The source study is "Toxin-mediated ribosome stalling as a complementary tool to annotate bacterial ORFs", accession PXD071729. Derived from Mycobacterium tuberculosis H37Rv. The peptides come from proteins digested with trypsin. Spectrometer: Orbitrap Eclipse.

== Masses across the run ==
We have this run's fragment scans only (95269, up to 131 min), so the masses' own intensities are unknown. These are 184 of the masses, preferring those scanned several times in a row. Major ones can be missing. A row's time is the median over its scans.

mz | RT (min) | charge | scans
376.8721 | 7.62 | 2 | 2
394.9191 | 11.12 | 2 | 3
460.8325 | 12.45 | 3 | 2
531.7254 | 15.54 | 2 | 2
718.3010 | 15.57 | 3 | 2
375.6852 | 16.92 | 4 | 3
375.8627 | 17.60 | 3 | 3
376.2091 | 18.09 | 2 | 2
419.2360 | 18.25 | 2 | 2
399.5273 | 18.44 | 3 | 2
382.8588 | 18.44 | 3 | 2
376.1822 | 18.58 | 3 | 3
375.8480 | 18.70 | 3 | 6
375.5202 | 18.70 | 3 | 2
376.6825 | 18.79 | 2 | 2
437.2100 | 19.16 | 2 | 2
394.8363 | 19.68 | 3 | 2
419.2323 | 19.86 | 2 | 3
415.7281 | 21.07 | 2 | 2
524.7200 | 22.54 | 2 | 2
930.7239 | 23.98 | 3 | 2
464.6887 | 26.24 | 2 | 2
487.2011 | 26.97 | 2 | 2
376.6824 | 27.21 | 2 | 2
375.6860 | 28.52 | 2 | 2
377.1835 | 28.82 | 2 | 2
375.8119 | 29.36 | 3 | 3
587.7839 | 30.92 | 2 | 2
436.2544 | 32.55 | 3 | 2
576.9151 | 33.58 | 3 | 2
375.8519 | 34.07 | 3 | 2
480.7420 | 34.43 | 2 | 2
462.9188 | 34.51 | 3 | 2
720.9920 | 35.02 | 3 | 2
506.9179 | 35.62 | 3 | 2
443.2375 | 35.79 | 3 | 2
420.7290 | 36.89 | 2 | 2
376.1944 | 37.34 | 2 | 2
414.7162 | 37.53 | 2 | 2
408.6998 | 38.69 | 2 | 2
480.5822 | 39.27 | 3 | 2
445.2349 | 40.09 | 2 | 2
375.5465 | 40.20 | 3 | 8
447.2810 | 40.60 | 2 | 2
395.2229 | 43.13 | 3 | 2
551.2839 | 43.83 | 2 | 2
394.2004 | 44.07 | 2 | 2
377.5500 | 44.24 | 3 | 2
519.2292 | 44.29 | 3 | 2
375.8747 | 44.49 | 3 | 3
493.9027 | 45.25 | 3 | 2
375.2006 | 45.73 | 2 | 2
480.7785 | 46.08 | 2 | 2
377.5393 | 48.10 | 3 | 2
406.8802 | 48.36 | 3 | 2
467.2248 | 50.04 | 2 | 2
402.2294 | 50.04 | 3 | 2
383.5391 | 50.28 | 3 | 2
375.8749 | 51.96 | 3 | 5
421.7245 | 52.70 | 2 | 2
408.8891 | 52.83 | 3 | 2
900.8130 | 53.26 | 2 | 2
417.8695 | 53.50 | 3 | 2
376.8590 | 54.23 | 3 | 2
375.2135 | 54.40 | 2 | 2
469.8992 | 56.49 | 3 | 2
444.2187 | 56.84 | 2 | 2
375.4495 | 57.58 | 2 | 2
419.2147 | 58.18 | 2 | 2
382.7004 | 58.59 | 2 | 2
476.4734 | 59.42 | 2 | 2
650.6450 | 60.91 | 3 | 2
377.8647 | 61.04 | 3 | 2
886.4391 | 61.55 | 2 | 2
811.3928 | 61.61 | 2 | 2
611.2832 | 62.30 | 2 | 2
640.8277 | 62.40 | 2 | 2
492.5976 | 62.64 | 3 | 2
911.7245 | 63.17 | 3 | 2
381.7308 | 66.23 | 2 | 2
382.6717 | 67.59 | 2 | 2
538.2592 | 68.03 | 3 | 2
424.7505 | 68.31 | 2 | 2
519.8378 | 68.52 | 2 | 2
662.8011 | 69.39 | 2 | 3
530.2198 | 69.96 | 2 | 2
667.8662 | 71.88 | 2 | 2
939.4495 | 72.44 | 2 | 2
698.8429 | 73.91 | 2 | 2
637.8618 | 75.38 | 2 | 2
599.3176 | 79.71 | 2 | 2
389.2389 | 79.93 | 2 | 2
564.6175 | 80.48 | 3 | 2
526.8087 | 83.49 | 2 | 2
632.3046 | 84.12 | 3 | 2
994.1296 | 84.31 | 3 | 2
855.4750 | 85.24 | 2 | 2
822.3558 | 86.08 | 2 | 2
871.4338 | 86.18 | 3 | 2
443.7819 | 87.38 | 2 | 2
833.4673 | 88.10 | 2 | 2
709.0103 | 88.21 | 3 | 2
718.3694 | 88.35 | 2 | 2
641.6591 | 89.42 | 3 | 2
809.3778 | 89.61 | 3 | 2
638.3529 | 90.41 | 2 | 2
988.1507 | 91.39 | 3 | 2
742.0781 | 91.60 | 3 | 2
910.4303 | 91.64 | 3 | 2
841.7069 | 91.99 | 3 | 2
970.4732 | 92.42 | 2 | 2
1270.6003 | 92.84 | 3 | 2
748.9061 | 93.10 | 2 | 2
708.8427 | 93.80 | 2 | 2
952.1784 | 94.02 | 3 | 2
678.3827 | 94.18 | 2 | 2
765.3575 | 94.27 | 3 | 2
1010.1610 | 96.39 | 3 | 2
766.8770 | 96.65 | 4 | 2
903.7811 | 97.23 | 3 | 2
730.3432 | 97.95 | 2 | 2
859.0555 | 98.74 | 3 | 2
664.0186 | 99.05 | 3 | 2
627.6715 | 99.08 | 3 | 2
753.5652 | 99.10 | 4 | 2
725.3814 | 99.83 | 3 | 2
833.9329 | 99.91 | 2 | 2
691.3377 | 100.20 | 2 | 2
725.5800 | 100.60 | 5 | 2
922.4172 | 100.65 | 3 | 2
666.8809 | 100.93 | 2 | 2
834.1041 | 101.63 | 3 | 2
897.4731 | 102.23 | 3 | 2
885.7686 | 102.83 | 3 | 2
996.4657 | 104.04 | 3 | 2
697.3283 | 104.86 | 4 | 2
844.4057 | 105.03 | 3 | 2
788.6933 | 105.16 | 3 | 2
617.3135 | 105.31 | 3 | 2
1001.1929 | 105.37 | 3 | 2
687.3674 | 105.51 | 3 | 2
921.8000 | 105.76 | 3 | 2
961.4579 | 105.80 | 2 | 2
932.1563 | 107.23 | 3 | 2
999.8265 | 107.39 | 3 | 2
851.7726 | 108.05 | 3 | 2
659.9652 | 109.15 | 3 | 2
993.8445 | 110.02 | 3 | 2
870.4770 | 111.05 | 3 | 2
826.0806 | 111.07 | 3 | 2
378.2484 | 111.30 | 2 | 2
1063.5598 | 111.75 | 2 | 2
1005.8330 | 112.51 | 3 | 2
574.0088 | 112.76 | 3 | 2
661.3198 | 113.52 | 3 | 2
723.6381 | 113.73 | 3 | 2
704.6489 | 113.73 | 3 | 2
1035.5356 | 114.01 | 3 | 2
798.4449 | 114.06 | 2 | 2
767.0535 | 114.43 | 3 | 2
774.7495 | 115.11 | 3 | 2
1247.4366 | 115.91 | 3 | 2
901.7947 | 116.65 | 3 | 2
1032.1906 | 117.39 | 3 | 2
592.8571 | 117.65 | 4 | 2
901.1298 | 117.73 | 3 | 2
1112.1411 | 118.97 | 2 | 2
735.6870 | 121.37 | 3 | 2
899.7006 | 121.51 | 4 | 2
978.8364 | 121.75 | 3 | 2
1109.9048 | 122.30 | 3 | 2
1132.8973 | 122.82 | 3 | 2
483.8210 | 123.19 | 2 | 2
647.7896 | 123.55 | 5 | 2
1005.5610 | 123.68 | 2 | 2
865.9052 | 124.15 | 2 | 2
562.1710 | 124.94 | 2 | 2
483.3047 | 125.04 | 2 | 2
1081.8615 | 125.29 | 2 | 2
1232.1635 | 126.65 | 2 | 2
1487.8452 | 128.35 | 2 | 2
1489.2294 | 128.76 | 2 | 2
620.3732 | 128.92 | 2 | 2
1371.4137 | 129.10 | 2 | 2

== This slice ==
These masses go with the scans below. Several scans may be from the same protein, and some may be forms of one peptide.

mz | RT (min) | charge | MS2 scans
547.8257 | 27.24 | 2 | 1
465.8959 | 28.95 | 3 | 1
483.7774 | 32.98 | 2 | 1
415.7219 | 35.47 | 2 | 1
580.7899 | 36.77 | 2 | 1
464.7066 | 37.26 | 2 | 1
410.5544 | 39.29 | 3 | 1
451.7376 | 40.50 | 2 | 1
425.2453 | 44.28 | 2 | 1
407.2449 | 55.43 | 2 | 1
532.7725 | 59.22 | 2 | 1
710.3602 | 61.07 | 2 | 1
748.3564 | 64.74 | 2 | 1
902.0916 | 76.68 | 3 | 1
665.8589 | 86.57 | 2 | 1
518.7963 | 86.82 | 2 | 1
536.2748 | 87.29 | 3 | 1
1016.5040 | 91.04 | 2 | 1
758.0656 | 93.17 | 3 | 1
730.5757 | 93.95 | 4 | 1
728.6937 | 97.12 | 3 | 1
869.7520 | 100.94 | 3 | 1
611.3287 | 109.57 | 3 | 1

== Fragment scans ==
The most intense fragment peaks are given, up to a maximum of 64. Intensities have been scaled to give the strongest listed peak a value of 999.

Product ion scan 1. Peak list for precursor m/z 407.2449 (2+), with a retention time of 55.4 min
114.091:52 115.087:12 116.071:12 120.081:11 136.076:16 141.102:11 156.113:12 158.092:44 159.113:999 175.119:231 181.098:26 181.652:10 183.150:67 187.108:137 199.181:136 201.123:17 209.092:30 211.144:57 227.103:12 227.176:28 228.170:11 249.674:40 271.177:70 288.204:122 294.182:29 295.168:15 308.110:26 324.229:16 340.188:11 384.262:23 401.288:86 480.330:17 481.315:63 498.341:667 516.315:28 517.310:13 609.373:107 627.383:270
What it could be:
1. SVEPLLR, 99%
From: ESX-3 secretion system protein EccA3 (eccA3, P9WPI3)
Annotated peaks: y1-17 at 158.092; a2 at 159.113; y1 at 175.119; PL-28 internal at 183.150; b2 at 187.108; LL-28 internal at 199.181; EP-18 internal at 209.092; PL internal at 211.144; EP internal at 227.103; LL internal at 227.176; y4^2 at 249.674; y2-17 at 271.177; y2 at 288.204; PLL internal at 324.229; EPL internal at 340.188; y3-17 at 384.262; y3 at 401.288; y4-18 at 480.330; y4-17 at 481.315; y4 at 498.341; y5-18 at 609.373; y5 at 627.383

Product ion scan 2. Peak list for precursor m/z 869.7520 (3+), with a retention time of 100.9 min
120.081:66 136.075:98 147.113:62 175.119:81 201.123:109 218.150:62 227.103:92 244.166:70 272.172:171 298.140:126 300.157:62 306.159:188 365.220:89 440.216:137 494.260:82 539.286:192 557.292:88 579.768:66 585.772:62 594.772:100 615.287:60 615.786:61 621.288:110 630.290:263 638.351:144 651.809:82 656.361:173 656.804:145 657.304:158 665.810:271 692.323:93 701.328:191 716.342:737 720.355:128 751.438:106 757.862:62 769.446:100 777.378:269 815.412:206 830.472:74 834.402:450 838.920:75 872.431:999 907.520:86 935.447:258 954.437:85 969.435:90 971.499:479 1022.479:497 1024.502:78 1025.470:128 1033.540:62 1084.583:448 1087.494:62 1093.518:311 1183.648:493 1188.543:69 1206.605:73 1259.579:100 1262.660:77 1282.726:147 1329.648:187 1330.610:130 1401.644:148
What it could be:
1. ATGPDDFHLAYAAALASTGGPEEFAK, 99%
From: ESX-3 secretion system protein EccA3 (eccA3, P9WPI3)
Annotated peaks: imm F at 120.081; imm Y at 136.075; y1 at 147.113; y2-17 at 201.123; y2 at 218.150; PE internal at 227.103; y3 at 365.220; y4 at 494.260; b11-18^2 at 585.772; b11^2 at 594.772; b12-18^2 at 621.288; b12^2 at 630.290; b13-18^2 at 656.804; b13-18^2+i at 657.304; b13^2 at 665.810; b14-18^2 at 692.323; b14^2 at 701.328; y6 at 720.355; b15^2 at 757.862; y7 at 777.378; y8 at 834.402; y9 at 935.447; b9 at 954.437; y10 at 1022.479; b10 at 1025.470; y11 at 1093.518; b11 at 1188.543; y12 at 1206.605; b12 at 1259.579; b13 at 1330.610; b14 at 1401.644
Probable second peptide in the scan: DLAGTVVLVGVPTPDMR (2+), giving y1 at 175.119; b3 at 300.157; y2 at 306.159; b6 at 557.292; b7 at 656.361; y6 at 716.342; b8 at 769.446; y7 at 815.412; y8 at 872.431; y9 at 971.499; y10 at 1084.583; y11 at 1183.648; y12 at 1282.726

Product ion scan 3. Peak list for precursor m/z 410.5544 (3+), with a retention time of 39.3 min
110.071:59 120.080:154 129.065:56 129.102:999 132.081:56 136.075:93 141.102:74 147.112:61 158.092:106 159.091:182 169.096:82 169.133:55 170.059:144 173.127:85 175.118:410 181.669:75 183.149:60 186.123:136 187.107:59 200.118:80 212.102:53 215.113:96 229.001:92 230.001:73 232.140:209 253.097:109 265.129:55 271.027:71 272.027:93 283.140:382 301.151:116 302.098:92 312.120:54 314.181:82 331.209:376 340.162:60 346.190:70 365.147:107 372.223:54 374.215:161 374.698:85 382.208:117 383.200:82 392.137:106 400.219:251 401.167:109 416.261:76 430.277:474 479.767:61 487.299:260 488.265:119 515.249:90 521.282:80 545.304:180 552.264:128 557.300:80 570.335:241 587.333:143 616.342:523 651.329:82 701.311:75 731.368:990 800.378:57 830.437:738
What it could be:
1. VN[Deamidated]GKVDADVVGR, 90%
From: ESX-3 secretion system protein EccA3 (eccA3, P9WPI3)
Annotated peaks: y1-17 at 158.092; y1 at 175.118; GK internal at 186.123; a2 at 187.107; y2-17 at 215.113; y2 at 232.140; N[Deamidated]GK internal at 301.151; DAD internal at 302.098; y3-17 at 314.181; y3 at 331.209; a4 at 372.223; b4-18 at 382.208; b4 at 400.219; VDAD internal at 401.167; y4 at 430.277; y9^2 at 479.767; y5 at 545.304; y6 at 616.342; y7 at 731.368; b8 at 800.378; y8 at 830.437

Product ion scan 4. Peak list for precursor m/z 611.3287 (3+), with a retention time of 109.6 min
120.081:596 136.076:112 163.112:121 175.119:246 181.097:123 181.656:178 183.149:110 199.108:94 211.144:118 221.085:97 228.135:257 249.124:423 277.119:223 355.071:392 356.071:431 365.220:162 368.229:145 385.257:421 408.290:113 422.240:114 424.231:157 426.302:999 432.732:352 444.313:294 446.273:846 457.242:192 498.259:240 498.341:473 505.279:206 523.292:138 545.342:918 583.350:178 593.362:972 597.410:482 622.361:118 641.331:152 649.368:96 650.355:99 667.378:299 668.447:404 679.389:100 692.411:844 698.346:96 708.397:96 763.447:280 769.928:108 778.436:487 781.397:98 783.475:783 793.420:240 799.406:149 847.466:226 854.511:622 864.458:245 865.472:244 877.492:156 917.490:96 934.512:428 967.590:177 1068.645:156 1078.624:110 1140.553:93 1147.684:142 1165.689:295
What it could be:
1. FEPPGIGTVGNAFVSALR, 99%
From: Probable carboxylesterase Culp2 (cut2, P9WP41)
Annotated peaks: imm F at 120.081; y1 at 175.119; a2 at 249.124; b2 at 277.119; PPGI internal at 365.220; PPGIG internal at 422.240; y4 at 446.273; PPGIGT internal at 523.292; y5 at 545.342; b6 at 641.331; y6 at 692.411; b7 at 698.346; y7 at 763.447; y16-17^2 at 769.928; y16^2 at 778.436; b8-18 at 781.397; b8 at 799.406; y8 at 877.492; y9-17 at 917.490; y9 at 934.512
Probable second peptide in the scan: VQTGAPLPTLADAVLPLR (3+), giving b2 at 228.135; y3 at 385.257; b5 at 457.242; y4 at 498.341; y5 at 597.410; b7 at 667.378; y6 at 668.447; y7 at 783.475; y8 at 854.511; y9 at 967.590; y10 at 1068.645

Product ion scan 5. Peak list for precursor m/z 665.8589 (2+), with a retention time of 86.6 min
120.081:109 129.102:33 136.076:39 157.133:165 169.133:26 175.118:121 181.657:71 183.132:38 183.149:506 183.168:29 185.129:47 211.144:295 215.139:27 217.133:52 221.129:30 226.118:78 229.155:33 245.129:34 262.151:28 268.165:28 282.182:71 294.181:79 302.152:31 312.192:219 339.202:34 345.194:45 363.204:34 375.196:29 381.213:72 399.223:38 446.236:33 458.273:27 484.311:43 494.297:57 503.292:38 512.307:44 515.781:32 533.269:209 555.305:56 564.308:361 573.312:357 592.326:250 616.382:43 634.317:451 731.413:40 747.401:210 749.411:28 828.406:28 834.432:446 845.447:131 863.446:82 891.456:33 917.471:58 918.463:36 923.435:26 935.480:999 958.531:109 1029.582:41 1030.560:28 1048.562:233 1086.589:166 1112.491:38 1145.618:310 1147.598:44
What it could be:
1. FPGAINDLQLSR, 99%
From: Lipoprotein LpqB (lpqB, P9WK37)
Annotated peaks: imm F at 120.081; y1 at 175.118; a2 at 217.133; b2 at 245.129; y2 at 262.151; b3 at 302.152; y4 at 503.292; y11^2 at 592.326; y5 at 616.382; y6 at 731.413; y7 at 845.447; y8 at 958.531; y9 at 1029.582; y10 at 1086.589
Probable second peptide in the scan: ALPLTSLTSAAER (2+), giving b2 at 185.129; b3 at 282.182; y3 at 375.196; y4 at 446.236; y5 at 533.269; y6 at 634.317; y7 at 747.401; y8 at 834.432; y9 at 935.480; y10 at 1048.562; y11 at 1145.618

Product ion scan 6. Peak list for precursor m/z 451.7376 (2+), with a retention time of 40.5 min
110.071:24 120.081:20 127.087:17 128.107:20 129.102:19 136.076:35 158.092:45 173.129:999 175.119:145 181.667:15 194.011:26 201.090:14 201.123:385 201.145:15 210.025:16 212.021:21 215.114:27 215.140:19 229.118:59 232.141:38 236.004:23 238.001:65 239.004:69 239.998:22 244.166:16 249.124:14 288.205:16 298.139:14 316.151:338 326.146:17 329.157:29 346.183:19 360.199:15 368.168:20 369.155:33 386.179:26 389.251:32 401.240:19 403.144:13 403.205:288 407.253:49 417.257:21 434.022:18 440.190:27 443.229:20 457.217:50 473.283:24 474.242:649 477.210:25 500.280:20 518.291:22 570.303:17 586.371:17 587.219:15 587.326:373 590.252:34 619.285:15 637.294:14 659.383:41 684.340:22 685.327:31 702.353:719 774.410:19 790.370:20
What it could be:
1. SLDIAGNGR, 99%
From: ESX-3 secretion system protein EccA3 (eccA3, P9WPI3)
Annotated peaks: y1-17 at 158.092; a2 at 173.129; y1 at 175.119; b2 at 201.123; y2-17 at 215.114; LD internal at 229.118; y2 at 232.141; b3-18 at 298.139; b3 at 316.151; y3-17 at 329.157; y3 at 346.183; y4-17 at 386.179; y4 at 403.205; p-17^2 at 443.229; y5-17 at 457.217; y5 at 474.242; y6-17 at 570.303; y6 at 587.326; y7-18 at 684.340; y7-17 at 685.327; y7 at 702.353

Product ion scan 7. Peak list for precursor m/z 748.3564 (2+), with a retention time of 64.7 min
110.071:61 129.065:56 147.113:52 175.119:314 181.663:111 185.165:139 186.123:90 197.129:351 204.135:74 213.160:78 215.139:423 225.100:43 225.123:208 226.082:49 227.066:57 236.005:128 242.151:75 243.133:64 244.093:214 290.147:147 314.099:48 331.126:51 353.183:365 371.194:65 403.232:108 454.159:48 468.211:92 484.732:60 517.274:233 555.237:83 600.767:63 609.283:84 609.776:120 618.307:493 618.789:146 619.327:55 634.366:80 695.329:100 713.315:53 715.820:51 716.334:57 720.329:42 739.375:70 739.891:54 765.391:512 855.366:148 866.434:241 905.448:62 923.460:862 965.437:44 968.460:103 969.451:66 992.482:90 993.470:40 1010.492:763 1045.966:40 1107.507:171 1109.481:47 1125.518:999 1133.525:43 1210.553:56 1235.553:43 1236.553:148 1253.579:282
What it could be:
1. ELQDSGTFTNLDR, 99%
From: Possible conserved protein CpsA (cpsA, O06347)
Annotated peaks: y1 at 175.119; a2 at 215.139; b2-18 at 225.123; LQ internal at 242.151; b2 at 243.133; QD internal at 244.093; y2 at 290.147; QDS internal at 331.126; b3-18 at 353.183; b3 at 371.194; y3 at 403.232; b4-18 at 468.211; y4 at 517.274; b5-18 at 555.237; b7-18 at 713.315; y6 at 765.391; y7 at 866.434; y8-18 at 905.448; y8 at 923.460; y9-18 at 992.482; y9-17 at 993.470; y9 at 1010.492; y10-18 at 1107.507; y10 at 1125.518; y11-17 at 1236.553; y11 at 1253.579

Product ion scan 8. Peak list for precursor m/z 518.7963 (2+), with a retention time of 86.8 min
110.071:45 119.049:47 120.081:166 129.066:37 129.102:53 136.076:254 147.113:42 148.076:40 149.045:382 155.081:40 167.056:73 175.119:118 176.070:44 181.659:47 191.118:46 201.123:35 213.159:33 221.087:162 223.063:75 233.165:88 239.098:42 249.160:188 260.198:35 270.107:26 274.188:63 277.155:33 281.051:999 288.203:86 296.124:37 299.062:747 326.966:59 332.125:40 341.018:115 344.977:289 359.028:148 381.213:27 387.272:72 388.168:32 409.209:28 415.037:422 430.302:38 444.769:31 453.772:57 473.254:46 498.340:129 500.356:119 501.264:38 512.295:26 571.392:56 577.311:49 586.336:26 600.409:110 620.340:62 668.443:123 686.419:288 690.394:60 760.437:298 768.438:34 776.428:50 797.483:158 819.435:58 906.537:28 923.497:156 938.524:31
What it could be:
1. IYC[Carbamidomethyl]GLGLLK, 99%
From: ESX-3 secretion system protein EccA3 (eccA3, P9WPI3)
Annotated peaks: y1-18 at 129.102; imm Y at 136.076; y1 at 147.113; a2 at 249.160; y2 at 260.198; b2 at 277.155; y4 at 430.302; y6 at 600.409; y7 at 760.437; y8 at 923.497

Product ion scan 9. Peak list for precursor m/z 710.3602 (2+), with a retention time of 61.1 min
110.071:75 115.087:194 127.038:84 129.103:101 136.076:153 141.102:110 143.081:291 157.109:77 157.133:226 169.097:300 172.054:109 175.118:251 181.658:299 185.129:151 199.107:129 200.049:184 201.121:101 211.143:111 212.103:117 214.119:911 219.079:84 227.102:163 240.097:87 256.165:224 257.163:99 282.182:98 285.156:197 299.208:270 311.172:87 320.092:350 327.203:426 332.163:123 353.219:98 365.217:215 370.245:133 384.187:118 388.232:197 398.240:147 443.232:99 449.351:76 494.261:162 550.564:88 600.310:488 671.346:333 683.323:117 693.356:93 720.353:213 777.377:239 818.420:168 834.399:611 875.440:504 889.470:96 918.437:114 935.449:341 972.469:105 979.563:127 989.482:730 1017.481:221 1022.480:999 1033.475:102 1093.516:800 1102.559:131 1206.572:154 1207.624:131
Relative to scan 2, this peptide measures about 1187.53 Da lighter. Recurring here: scan 2's y3, y4, y6, y7, y8, y9, y10 and y11. Shifted by that mass: that scan's b13 to 143.081 (b2 here), b14 to 214.119 (b3 here).
What it could be:
1. AAALASTGGPEEFAK, 99%
From: ESX-3 secretion system protein EccA3 (eccA3, P9WPI3)
Annotated peaks: a2 at 115.087; y1-18 at 129.103; b2 at 143.081; AL-28 internal at 157.133; AL internal at 185.129; PE-28 internal at 199.107; y2-17 at 201.121; GGP internal at 212.103; b3 at 214.119; PE internal at 227.102; AAL internal at 256.165; a4 at 299.208; b4 at 327.203; y3 at 365.217; a5 at 370.245; b5 at 398.240; y4 at 494.261; y6 at 720.353; y7 at 777.377; y8 at 834.399; y9 at 935.449; y10 at 1022.480; y11 at 1093.516

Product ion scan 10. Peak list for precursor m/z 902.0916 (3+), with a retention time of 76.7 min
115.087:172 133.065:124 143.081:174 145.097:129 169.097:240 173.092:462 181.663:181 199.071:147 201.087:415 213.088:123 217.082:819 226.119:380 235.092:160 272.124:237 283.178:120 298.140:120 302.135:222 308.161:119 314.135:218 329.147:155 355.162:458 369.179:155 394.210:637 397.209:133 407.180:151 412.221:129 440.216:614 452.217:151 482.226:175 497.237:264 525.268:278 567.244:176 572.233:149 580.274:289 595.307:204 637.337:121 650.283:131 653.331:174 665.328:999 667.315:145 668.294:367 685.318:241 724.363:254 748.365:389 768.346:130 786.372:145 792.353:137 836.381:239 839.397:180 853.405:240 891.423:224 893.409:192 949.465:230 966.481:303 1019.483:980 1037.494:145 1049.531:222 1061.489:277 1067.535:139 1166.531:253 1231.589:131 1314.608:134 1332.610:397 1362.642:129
What it could be:
1. AAEPAPQPEQPDTPALGGEQAELTAES, 90%
From: Small ribosomal subunit protein bS16 (rpsP, P9WH53)
Annotated peaks: a2 at 115.087; b2 at 143.081; y2-18 at 217.082; y2 at 235.092; b3 at 272.124; AEP internal at 298.140; TAE internal at 302.135; PDT internal at 314.135; EQA internal at 329.147; QPE internal at 355.162; b4 at 369.179; PAPQ internal at 394.210; y4 at 407.180; a5 at 412.221; b5 at 440.216; PQPE internal at 452.217; PDTPA internal at 482.226; PALGGE internal at 525.268; PEQPD internal at 567.244; PQPEQ internal at 580.274; PDTPAL internal at 595.307; a7 at 637.337; b7 at 665.328; PEQPDT internal at 668.294; b9 at 891.423; b10 at 1019.483; b13-18 at 1314.608; b13 at 1332.610

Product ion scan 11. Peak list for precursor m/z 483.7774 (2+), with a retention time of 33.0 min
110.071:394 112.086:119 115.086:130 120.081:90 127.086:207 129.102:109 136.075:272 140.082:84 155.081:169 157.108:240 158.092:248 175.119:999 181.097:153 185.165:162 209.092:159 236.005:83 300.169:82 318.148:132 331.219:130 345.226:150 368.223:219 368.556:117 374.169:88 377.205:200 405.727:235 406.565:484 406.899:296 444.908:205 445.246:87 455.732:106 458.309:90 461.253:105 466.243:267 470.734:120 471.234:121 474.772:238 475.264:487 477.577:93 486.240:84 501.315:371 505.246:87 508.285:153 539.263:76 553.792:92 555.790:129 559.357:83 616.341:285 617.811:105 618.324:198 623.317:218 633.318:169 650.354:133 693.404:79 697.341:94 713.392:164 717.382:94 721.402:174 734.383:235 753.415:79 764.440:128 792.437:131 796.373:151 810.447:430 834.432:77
What it could be:
1. RPPDLAAAR, 99%
From: ESX-3 secretion system protein EccA3 (eccA3, P9WPI3)
Annotated peaks: imm R-17 at 112.086; y1-18 at 157.108; y1-17 at 158.092; y1 at 175.119; y3-17 at 300.169; y8^2 at 405.727; b4 at 466.243; p-18^2 at 474.772; p-17^2 at 475.264; y5 at 501.315; y6 at 616.341; b6 at 650.354; a7 at 693.404; y7 at 713.392; b7 at 721.402; a8 at 764.440; b8 at 792.437; y8 at 810.447

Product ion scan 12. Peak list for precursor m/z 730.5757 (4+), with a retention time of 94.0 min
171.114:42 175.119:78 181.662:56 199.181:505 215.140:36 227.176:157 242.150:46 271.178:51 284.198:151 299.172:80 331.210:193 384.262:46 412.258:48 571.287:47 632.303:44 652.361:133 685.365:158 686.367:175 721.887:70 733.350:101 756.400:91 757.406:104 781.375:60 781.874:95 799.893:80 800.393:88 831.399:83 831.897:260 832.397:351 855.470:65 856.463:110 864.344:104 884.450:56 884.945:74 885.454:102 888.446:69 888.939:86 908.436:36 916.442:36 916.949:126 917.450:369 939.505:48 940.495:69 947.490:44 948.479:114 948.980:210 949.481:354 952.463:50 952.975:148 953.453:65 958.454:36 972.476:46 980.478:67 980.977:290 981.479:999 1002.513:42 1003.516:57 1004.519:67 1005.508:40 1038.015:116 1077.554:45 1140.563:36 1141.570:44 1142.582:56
What it could be:
1. LDHSEHAGSGEFSDEELMTITADDVGR via the M+1 peak, 60%
From: ESX-3 secretion system protein EccA3 (eccA3, P9WPI3), if the peptide is right
Annotated peaks: y1 at 175.119; y3 at 331.210; y6 at 632.303; y7 at 733.350; b16^2 at 864.344; y9 at 947.490

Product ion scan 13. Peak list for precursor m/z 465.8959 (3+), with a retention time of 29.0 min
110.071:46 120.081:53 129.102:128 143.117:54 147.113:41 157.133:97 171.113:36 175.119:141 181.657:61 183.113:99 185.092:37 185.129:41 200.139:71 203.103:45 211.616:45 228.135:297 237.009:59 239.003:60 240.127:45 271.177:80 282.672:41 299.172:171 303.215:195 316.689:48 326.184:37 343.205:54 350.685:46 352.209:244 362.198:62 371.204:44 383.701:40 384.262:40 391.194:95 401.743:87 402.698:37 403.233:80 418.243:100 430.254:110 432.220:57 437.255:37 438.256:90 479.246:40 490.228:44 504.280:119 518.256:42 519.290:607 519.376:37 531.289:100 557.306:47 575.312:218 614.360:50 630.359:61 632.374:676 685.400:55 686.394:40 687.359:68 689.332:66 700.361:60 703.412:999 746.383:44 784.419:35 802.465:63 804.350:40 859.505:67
What it could be:
1. QRHGLDNGDLDR, 90%
From: Possible conserved protein CpsA (cpsA, O06347)
Annotated peaks: imm H at 110.071; y1 at 175.119; b3-17^2 at 203.103; b3^2 at 211.616; b4^2 at 240.127; y3 at 403.233; b4 at 479.246; y4 at 518.256; y7 at 804.350
Probable second peptide in the scan: AGVALTDRK (2+), giving y1 at 147.113; b3 at 228.135; b4 at 299.172; y2 at 303.215; y3 at 418.243; y4 at 519.290; y5 at 632.374; y6 at 703.412

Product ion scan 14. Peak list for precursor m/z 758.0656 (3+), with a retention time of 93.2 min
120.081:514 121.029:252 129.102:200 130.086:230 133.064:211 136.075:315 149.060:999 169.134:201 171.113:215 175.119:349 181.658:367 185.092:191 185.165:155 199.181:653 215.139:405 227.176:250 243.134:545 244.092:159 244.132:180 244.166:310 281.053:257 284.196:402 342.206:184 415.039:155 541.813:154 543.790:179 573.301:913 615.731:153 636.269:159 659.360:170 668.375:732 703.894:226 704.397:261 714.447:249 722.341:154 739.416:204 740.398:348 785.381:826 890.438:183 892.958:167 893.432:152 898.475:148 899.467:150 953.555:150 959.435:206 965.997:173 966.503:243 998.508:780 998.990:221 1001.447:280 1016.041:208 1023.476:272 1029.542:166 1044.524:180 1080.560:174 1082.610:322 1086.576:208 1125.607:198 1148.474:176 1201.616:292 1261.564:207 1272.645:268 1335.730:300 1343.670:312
What it could be:
1. LEVFNAALAAADGGPTTEATKPK, 90%
From: Small ribosomal subunit protein bS16 (rpsP, P9WH53)
Annotated peaks: imm F at 120.081; y1-18 at 129.102; y1-17 at 130.086; a2 at 215.139; b2 at 243.134; ADG internal at 244.092; y2 at 244.166; b3 at 342.206; y11^2 at 543.790; y20^2 at 965.997; y20^2+i at 966.503; y10 at 1029.542; y11 at 1086.576; y12 at 1201.616; y13 at 1272.645; y14 at 1343.670

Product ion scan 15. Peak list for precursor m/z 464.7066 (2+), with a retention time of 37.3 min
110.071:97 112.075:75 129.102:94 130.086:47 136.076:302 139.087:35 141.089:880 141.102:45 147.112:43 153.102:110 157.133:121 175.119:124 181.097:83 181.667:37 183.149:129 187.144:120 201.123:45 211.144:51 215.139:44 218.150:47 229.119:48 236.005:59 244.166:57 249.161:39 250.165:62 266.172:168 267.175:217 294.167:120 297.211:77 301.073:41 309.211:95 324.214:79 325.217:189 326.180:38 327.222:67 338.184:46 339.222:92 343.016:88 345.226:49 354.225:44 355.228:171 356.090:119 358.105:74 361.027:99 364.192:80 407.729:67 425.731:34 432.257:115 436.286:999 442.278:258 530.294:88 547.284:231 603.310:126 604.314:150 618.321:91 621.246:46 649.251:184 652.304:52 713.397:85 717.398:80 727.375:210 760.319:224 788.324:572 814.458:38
What it could be: unidentified

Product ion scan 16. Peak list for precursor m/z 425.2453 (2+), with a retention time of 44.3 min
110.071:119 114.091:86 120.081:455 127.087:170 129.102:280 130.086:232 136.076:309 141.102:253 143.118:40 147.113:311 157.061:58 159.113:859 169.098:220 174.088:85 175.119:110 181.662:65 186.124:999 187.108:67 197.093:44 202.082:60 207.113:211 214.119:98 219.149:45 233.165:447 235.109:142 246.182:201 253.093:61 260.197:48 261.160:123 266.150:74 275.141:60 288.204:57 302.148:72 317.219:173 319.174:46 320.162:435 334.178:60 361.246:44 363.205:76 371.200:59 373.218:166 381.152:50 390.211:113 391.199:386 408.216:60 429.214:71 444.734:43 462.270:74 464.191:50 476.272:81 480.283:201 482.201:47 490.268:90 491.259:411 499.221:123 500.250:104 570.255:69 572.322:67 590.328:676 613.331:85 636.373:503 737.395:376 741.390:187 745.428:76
What it could be:
1. NVGVYAVK, 99%
From: Probable carboxylesterase Culp2 (cut2, P9WP41)
Annotated peaks: y1-18 at 129.102; y1-17 at 130.086; imm Y at 136.076; y1 at 147.113; a2 at 186.124; b2-17 at 197.093; b2 at 214.119; y2 at 246.182; y3 at 317.219; GVY internal at 320.162; VYA internal at 334.178; GVYA internal at 391.199; y4-18 at 462.270; y4 at 480.283; y6 at 636.373
Probable second peptide in the scan: IFVTAGSR (2+), giving y1 at 175.119; b2 at 261.160; y3 at 319.174; y4 at 390.211; y5 at 491.259; y6 at 590.328; y7 at 737.395

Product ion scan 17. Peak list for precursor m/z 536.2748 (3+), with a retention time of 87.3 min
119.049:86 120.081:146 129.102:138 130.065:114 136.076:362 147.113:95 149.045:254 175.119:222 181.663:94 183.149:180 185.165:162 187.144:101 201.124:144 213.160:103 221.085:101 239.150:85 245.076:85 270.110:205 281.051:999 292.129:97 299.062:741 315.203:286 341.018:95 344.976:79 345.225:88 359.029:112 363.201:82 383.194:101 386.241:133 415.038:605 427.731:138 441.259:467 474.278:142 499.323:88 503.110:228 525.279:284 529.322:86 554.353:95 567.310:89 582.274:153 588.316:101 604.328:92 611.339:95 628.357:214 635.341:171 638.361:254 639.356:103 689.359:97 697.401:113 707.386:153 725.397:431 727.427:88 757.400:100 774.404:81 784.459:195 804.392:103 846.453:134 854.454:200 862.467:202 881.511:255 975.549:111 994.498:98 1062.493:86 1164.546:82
What it could be:
1. ADLDKFLDTNEGLR, 90%
From: ESX-3 secretion system protein EccA3 (eccA3, P9WPI3)
Annotated peaks: imm F at 120.081; y1 at 175.119; y3 at 345.225; y5 at 588.316; y6 at 689.359; y7 at 804.392
Probable second peptide in the scan: VRPGDLSPGDLLAPAK (3+), giving y1 at 147.113; y3 at 315.203; y4 at 386.241; y5 at 499.323; b5 at 525.279; b6 at 638.361; b7 at 725.397; y8 at 784.459; y9 at 881.511; b10 at 994.498

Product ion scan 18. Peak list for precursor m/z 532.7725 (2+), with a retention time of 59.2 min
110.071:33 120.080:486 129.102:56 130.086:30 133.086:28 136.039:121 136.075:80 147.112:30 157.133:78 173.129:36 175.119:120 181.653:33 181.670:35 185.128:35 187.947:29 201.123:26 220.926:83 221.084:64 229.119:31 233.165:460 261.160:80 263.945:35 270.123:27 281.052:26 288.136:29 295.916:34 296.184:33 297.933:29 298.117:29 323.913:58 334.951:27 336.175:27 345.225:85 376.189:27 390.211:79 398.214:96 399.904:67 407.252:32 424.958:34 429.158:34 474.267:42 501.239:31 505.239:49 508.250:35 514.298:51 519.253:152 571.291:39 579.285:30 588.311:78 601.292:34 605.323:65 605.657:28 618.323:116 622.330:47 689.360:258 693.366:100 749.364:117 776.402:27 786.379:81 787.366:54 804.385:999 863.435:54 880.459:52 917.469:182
Relative to scan 17, the neutral mass is about 542.27 Da lighter. Shared peaks include that scan's y1, y3, y5, y6 and y7.
What it could be:
1. FLDTNEGLR, 99%
From: ESX-3 secretion system protein EccA3 (eccA3, P9WPI3)
Annotated peaks: imm F at 120.080; y1 at 175.119; LD-28 internal at 201.123; LD internal at 229.119; a2 at 233.165; b2 at 261.160; y6-18^2 at 336.175; y3 at 345.225; b3 at 376.189; y4 at 474.267; y5 at 588.311; y6 at 689.360; y7-18 at 786.379; y7-17 at 787.366; y7 at 804.385; y8 at 917.469

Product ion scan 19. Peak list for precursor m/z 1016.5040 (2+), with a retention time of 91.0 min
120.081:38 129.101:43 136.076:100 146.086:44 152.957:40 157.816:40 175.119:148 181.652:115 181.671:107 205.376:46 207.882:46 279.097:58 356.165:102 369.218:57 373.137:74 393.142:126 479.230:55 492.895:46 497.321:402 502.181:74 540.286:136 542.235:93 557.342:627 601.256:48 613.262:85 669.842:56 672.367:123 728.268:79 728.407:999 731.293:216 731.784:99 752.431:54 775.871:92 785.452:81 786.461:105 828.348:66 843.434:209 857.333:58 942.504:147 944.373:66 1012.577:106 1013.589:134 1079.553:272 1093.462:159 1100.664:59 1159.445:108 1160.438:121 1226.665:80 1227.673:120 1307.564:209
What it could be:
1. YDNIDGQDVNIIDPTAIR, 90%
From: Possible conserved protein CpsA (cpsA, O06347)
Annotated peaks: imm Y at 136.076; y1 at 175.119; b2 at 279.097; b3 at 393.142; y5 at 557.342; y6 at 672.367; y7 at 785.452; y9 at 1012.577; y9+i at 1013.589; y11 at 1226.665; y11+i at 1227.673

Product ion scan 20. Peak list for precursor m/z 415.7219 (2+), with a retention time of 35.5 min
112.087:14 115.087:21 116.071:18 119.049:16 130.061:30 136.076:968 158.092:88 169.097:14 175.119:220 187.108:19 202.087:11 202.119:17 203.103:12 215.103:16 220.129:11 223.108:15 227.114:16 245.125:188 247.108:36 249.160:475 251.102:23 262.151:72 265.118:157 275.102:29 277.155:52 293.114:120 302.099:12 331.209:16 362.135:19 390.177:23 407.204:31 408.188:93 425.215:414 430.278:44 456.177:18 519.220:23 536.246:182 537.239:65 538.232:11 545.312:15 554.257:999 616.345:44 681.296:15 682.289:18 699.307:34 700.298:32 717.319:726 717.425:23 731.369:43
Against scan 3, this peptide measures about 399.21 Da lighter. The peaks in common include scan 3's y1, y3, y4, y6 and y7.
What it could be:
1. VDADVVGR, 90%
From: ESX-3 secretion system protein EccA3 (eccA3, P9WPI3)
Annotated peaks: imm R-17 at 112.087; y1-17 at 158.092; y1 at 175.119; a2 at 187.108; b2 at 215.103; y3 at 331.209; y4 at 430.278; y6 at 616.345; y7 at 731.369

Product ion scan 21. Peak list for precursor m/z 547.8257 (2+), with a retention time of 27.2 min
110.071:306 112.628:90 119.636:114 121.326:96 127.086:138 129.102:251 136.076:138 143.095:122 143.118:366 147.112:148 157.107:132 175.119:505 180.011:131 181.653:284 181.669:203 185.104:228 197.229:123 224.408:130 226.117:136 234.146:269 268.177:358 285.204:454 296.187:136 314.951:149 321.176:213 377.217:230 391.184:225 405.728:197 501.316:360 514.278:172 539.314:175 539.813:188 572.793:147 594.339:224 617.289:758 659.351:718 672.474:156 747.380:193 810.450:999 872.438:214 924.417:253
Compared with scan 11, this peptide measures about 128.10 Da heavier. Recurring here: scan 11's y1, y5, y8 and y8^2. Moved by the same mass: that scan's b4 to 594.339 (b5 here).
What it could be:
1. KRPPDLAAAR, 90%
From: ESX-3 secretion system protein EccA3 (eccA3, P9WPI3)
Annotated peaks: y1 at 175.119; b2-17 at 268.177; b2 at 285.204; y8^2 at 405.728; y5 at 501.316; p-17^2 at 539.314; p-17^2+i at 539.813; b5 at 594.339; y8 at 810.450

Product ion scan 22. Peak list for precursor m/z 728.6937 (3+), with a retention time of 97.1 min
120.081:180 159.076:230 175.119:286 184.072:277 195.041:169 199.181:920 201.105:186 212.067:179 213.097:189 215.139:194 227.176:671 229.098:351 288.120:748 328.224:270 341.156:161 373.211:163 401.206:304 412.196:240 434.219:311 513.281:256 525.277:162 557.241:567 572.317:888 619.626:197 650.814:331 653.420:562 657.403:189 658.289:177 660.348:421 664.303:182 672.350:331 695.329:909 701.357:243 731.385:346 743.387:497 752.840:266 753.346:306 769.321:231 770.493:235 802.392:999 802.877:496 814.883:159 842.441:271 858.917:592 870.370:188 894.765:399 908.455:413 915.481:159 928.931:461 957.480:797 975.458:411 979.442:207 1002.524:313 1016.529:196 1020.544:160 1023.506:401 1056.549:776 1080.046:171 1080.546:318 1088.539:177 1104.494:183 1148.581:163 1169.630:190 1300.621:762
What it could be:
1. LLTPMVNDPDLDEAFSHAAK, 90%
From: ESX-3 secretion system protein EccA3 (eccA3, P9WPI3)
Annotated peaks: imm F at 120.081; a2 at 199.181; b2 at 227.176; b3 at 328.224; y5 at 513.281; PMVND internal at 557.241; y17^3 at 619.626; y12^2 at 650.814; y6 at 660.348; y7 at 731.385; y15^2 at 814.883; y17^2 at 928.931; y9 at 975.458; y10 at 1088.539; y12 at 1300.621
Probable second peptide in the scan: TGEIVDVAFLAQHG (2+), giving b2 at 159.076; y2 at 213.097; b3 at 288.120; y3 at 341.156; b4 at 401.206; y4 at 412.196; y5 at 525.277; y6 at 672.350; y7 at 743.387; y9 at 957.480; y10 at 1056.549; y11 at 1169.630

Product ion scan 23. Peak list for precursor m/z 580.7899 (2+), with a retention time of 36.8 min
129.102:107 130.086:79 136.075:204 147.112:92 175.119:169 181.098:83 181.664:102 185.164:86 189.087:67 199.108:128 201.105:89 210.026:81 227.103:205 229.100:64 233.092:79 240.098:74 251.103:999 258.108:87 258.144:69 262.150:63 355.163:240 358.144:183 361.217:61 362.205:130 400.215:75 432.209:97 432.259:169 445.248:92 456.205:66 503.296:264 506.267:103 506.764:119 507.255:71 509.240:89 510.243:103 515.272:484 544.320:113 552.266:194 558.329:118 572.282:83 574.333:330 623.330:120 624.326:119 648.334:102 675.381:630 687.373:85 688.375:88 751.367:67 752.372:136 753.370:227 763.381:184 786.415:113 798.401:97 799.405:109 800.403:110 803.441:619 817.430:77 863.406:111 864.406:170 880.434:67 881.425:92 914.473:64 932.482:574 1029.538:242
What it could be:
1. MPEQTAAAVSR, 99%
From: Lipoprotein LpqB (lpqB, P9WK37)
Annotated peaks: y1 at 175.119; PE-28 internal at 199.108; a2 at 201.105; PE internal at 227.103; b2 at 229.100; EQ-18 internal at 240.098; EQ internal at 258.108; AVS internal at 258.144; y2 at 262.150; PEQ internal at 355.163; b3 at 358.144; y3 at 361.217; y4 at 432.259; y5 at 503.296; y10-18^2 at 506.267; y10-17^2 at 506.764; y10^2 at 515.272; p-17^2 at 572.282; y6 at 574.333; y7 at 675.381; y8-17 at 786.415; y8 at 803.441; b9-18 at 881.425; y9-18 at 914.473; y9 at 932.482; y10 at 1029.538

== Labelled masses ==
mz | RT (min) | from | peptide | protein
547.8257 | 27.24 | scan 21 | KRPPDLAAAR | eccA3
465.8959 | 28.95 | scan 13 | QRHGLDNGDLDR | cpsA
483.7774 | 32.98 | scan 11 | RPPDLAAAR | eccA3
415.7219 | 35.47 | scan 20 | VDADVVGR | eccA3
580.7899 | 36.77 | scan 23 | MPEQTAAAVSR | lpqB
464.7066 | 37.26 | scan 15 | not assigned | -
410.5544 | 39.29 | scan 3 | VN[Deamidated]GKVDADVVGR | eccA3
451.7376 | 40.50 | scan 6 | SLDIAGNGR | eccA3
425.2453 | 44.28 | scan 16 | NVGVYAVK | cut2
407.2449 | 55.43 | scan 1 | SVEPLLR | eccA3
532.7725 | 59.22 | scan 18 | FLDTNEGLR | eccA3
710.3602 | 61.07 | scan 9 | AAALASTGGPEEFAK | eccA3
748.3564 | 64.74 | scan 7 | ELQDSGTFTNLDR | cpsA
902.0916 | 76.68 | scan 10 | AAEPAPQPEQPDTPALGGEQAELTAES | rpsP
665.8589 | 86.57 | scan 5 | FPGAINDLQLSR | lpqB
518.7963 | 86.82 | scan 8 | IYC[Carbamidomethyl]GLGLLK | eccA3
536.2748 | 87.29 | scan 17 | ADLDKFLDTNEGLR | eccA3
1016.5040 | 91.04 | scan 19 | YDNIDGQDVNIIDPTAIR | cpsA
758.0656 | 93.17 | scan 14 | LEVFNAALAAADGGPTTEATKPK | rpsP
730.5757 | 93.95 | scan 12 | LDHSEHAGSGEFSDEELMTITADDVGR via the M+1 peak (uncertain) | eccA3, if the peptide is right
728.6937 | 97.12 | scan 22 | LLTPMVNDPDLDEAFSHAAK | eccA3
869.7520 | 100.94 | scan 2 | ATGPDDFHLAYAAALASTGGPEEFAK | eccA3
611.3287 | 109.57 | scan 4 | FEPPGIGTVGNAFVSALR | cut2

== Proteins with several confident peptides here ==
- Scans 1, 2, 3, 6, 8, 9, 11, 17, 18, 20, 21 and 22: 12 peptides of ESX-3 secretion system protein EccA3 (eccA3, P9WPI3). These scans cover residues 29-40, 56-65, 134-159, 197-216, 401-409, 490-503, 565-573 and 617-623 of its 631 residues. Scan 12 may belong here too.
- Scans 4 and 16: 2 peptides of Probable carboxylesterase Culp2 (cut2, P9WP41). These scans cover residues 57-74 and 80-87 of its 230 residues.
- Scans 5 and 23: 2 peptides of Lipoprotein LpqB (lpqB, P9WK37). These scans cover residues 347-357 and 443-454 of its 587 residues.
- Scans 7, 13 and 19: 3 peptides of Possible conserved protein CpsA (cpsA, O06347). These scans cover residues 254-265, 279-291 and 335-352 of its 512 residues.
- Scans 10 and 14: 2 peptides of Small ribosomal subunit protein bS16 (rpsP, P9WH53). These scans cover residues 103-125 and 136-162 of its 162 residues.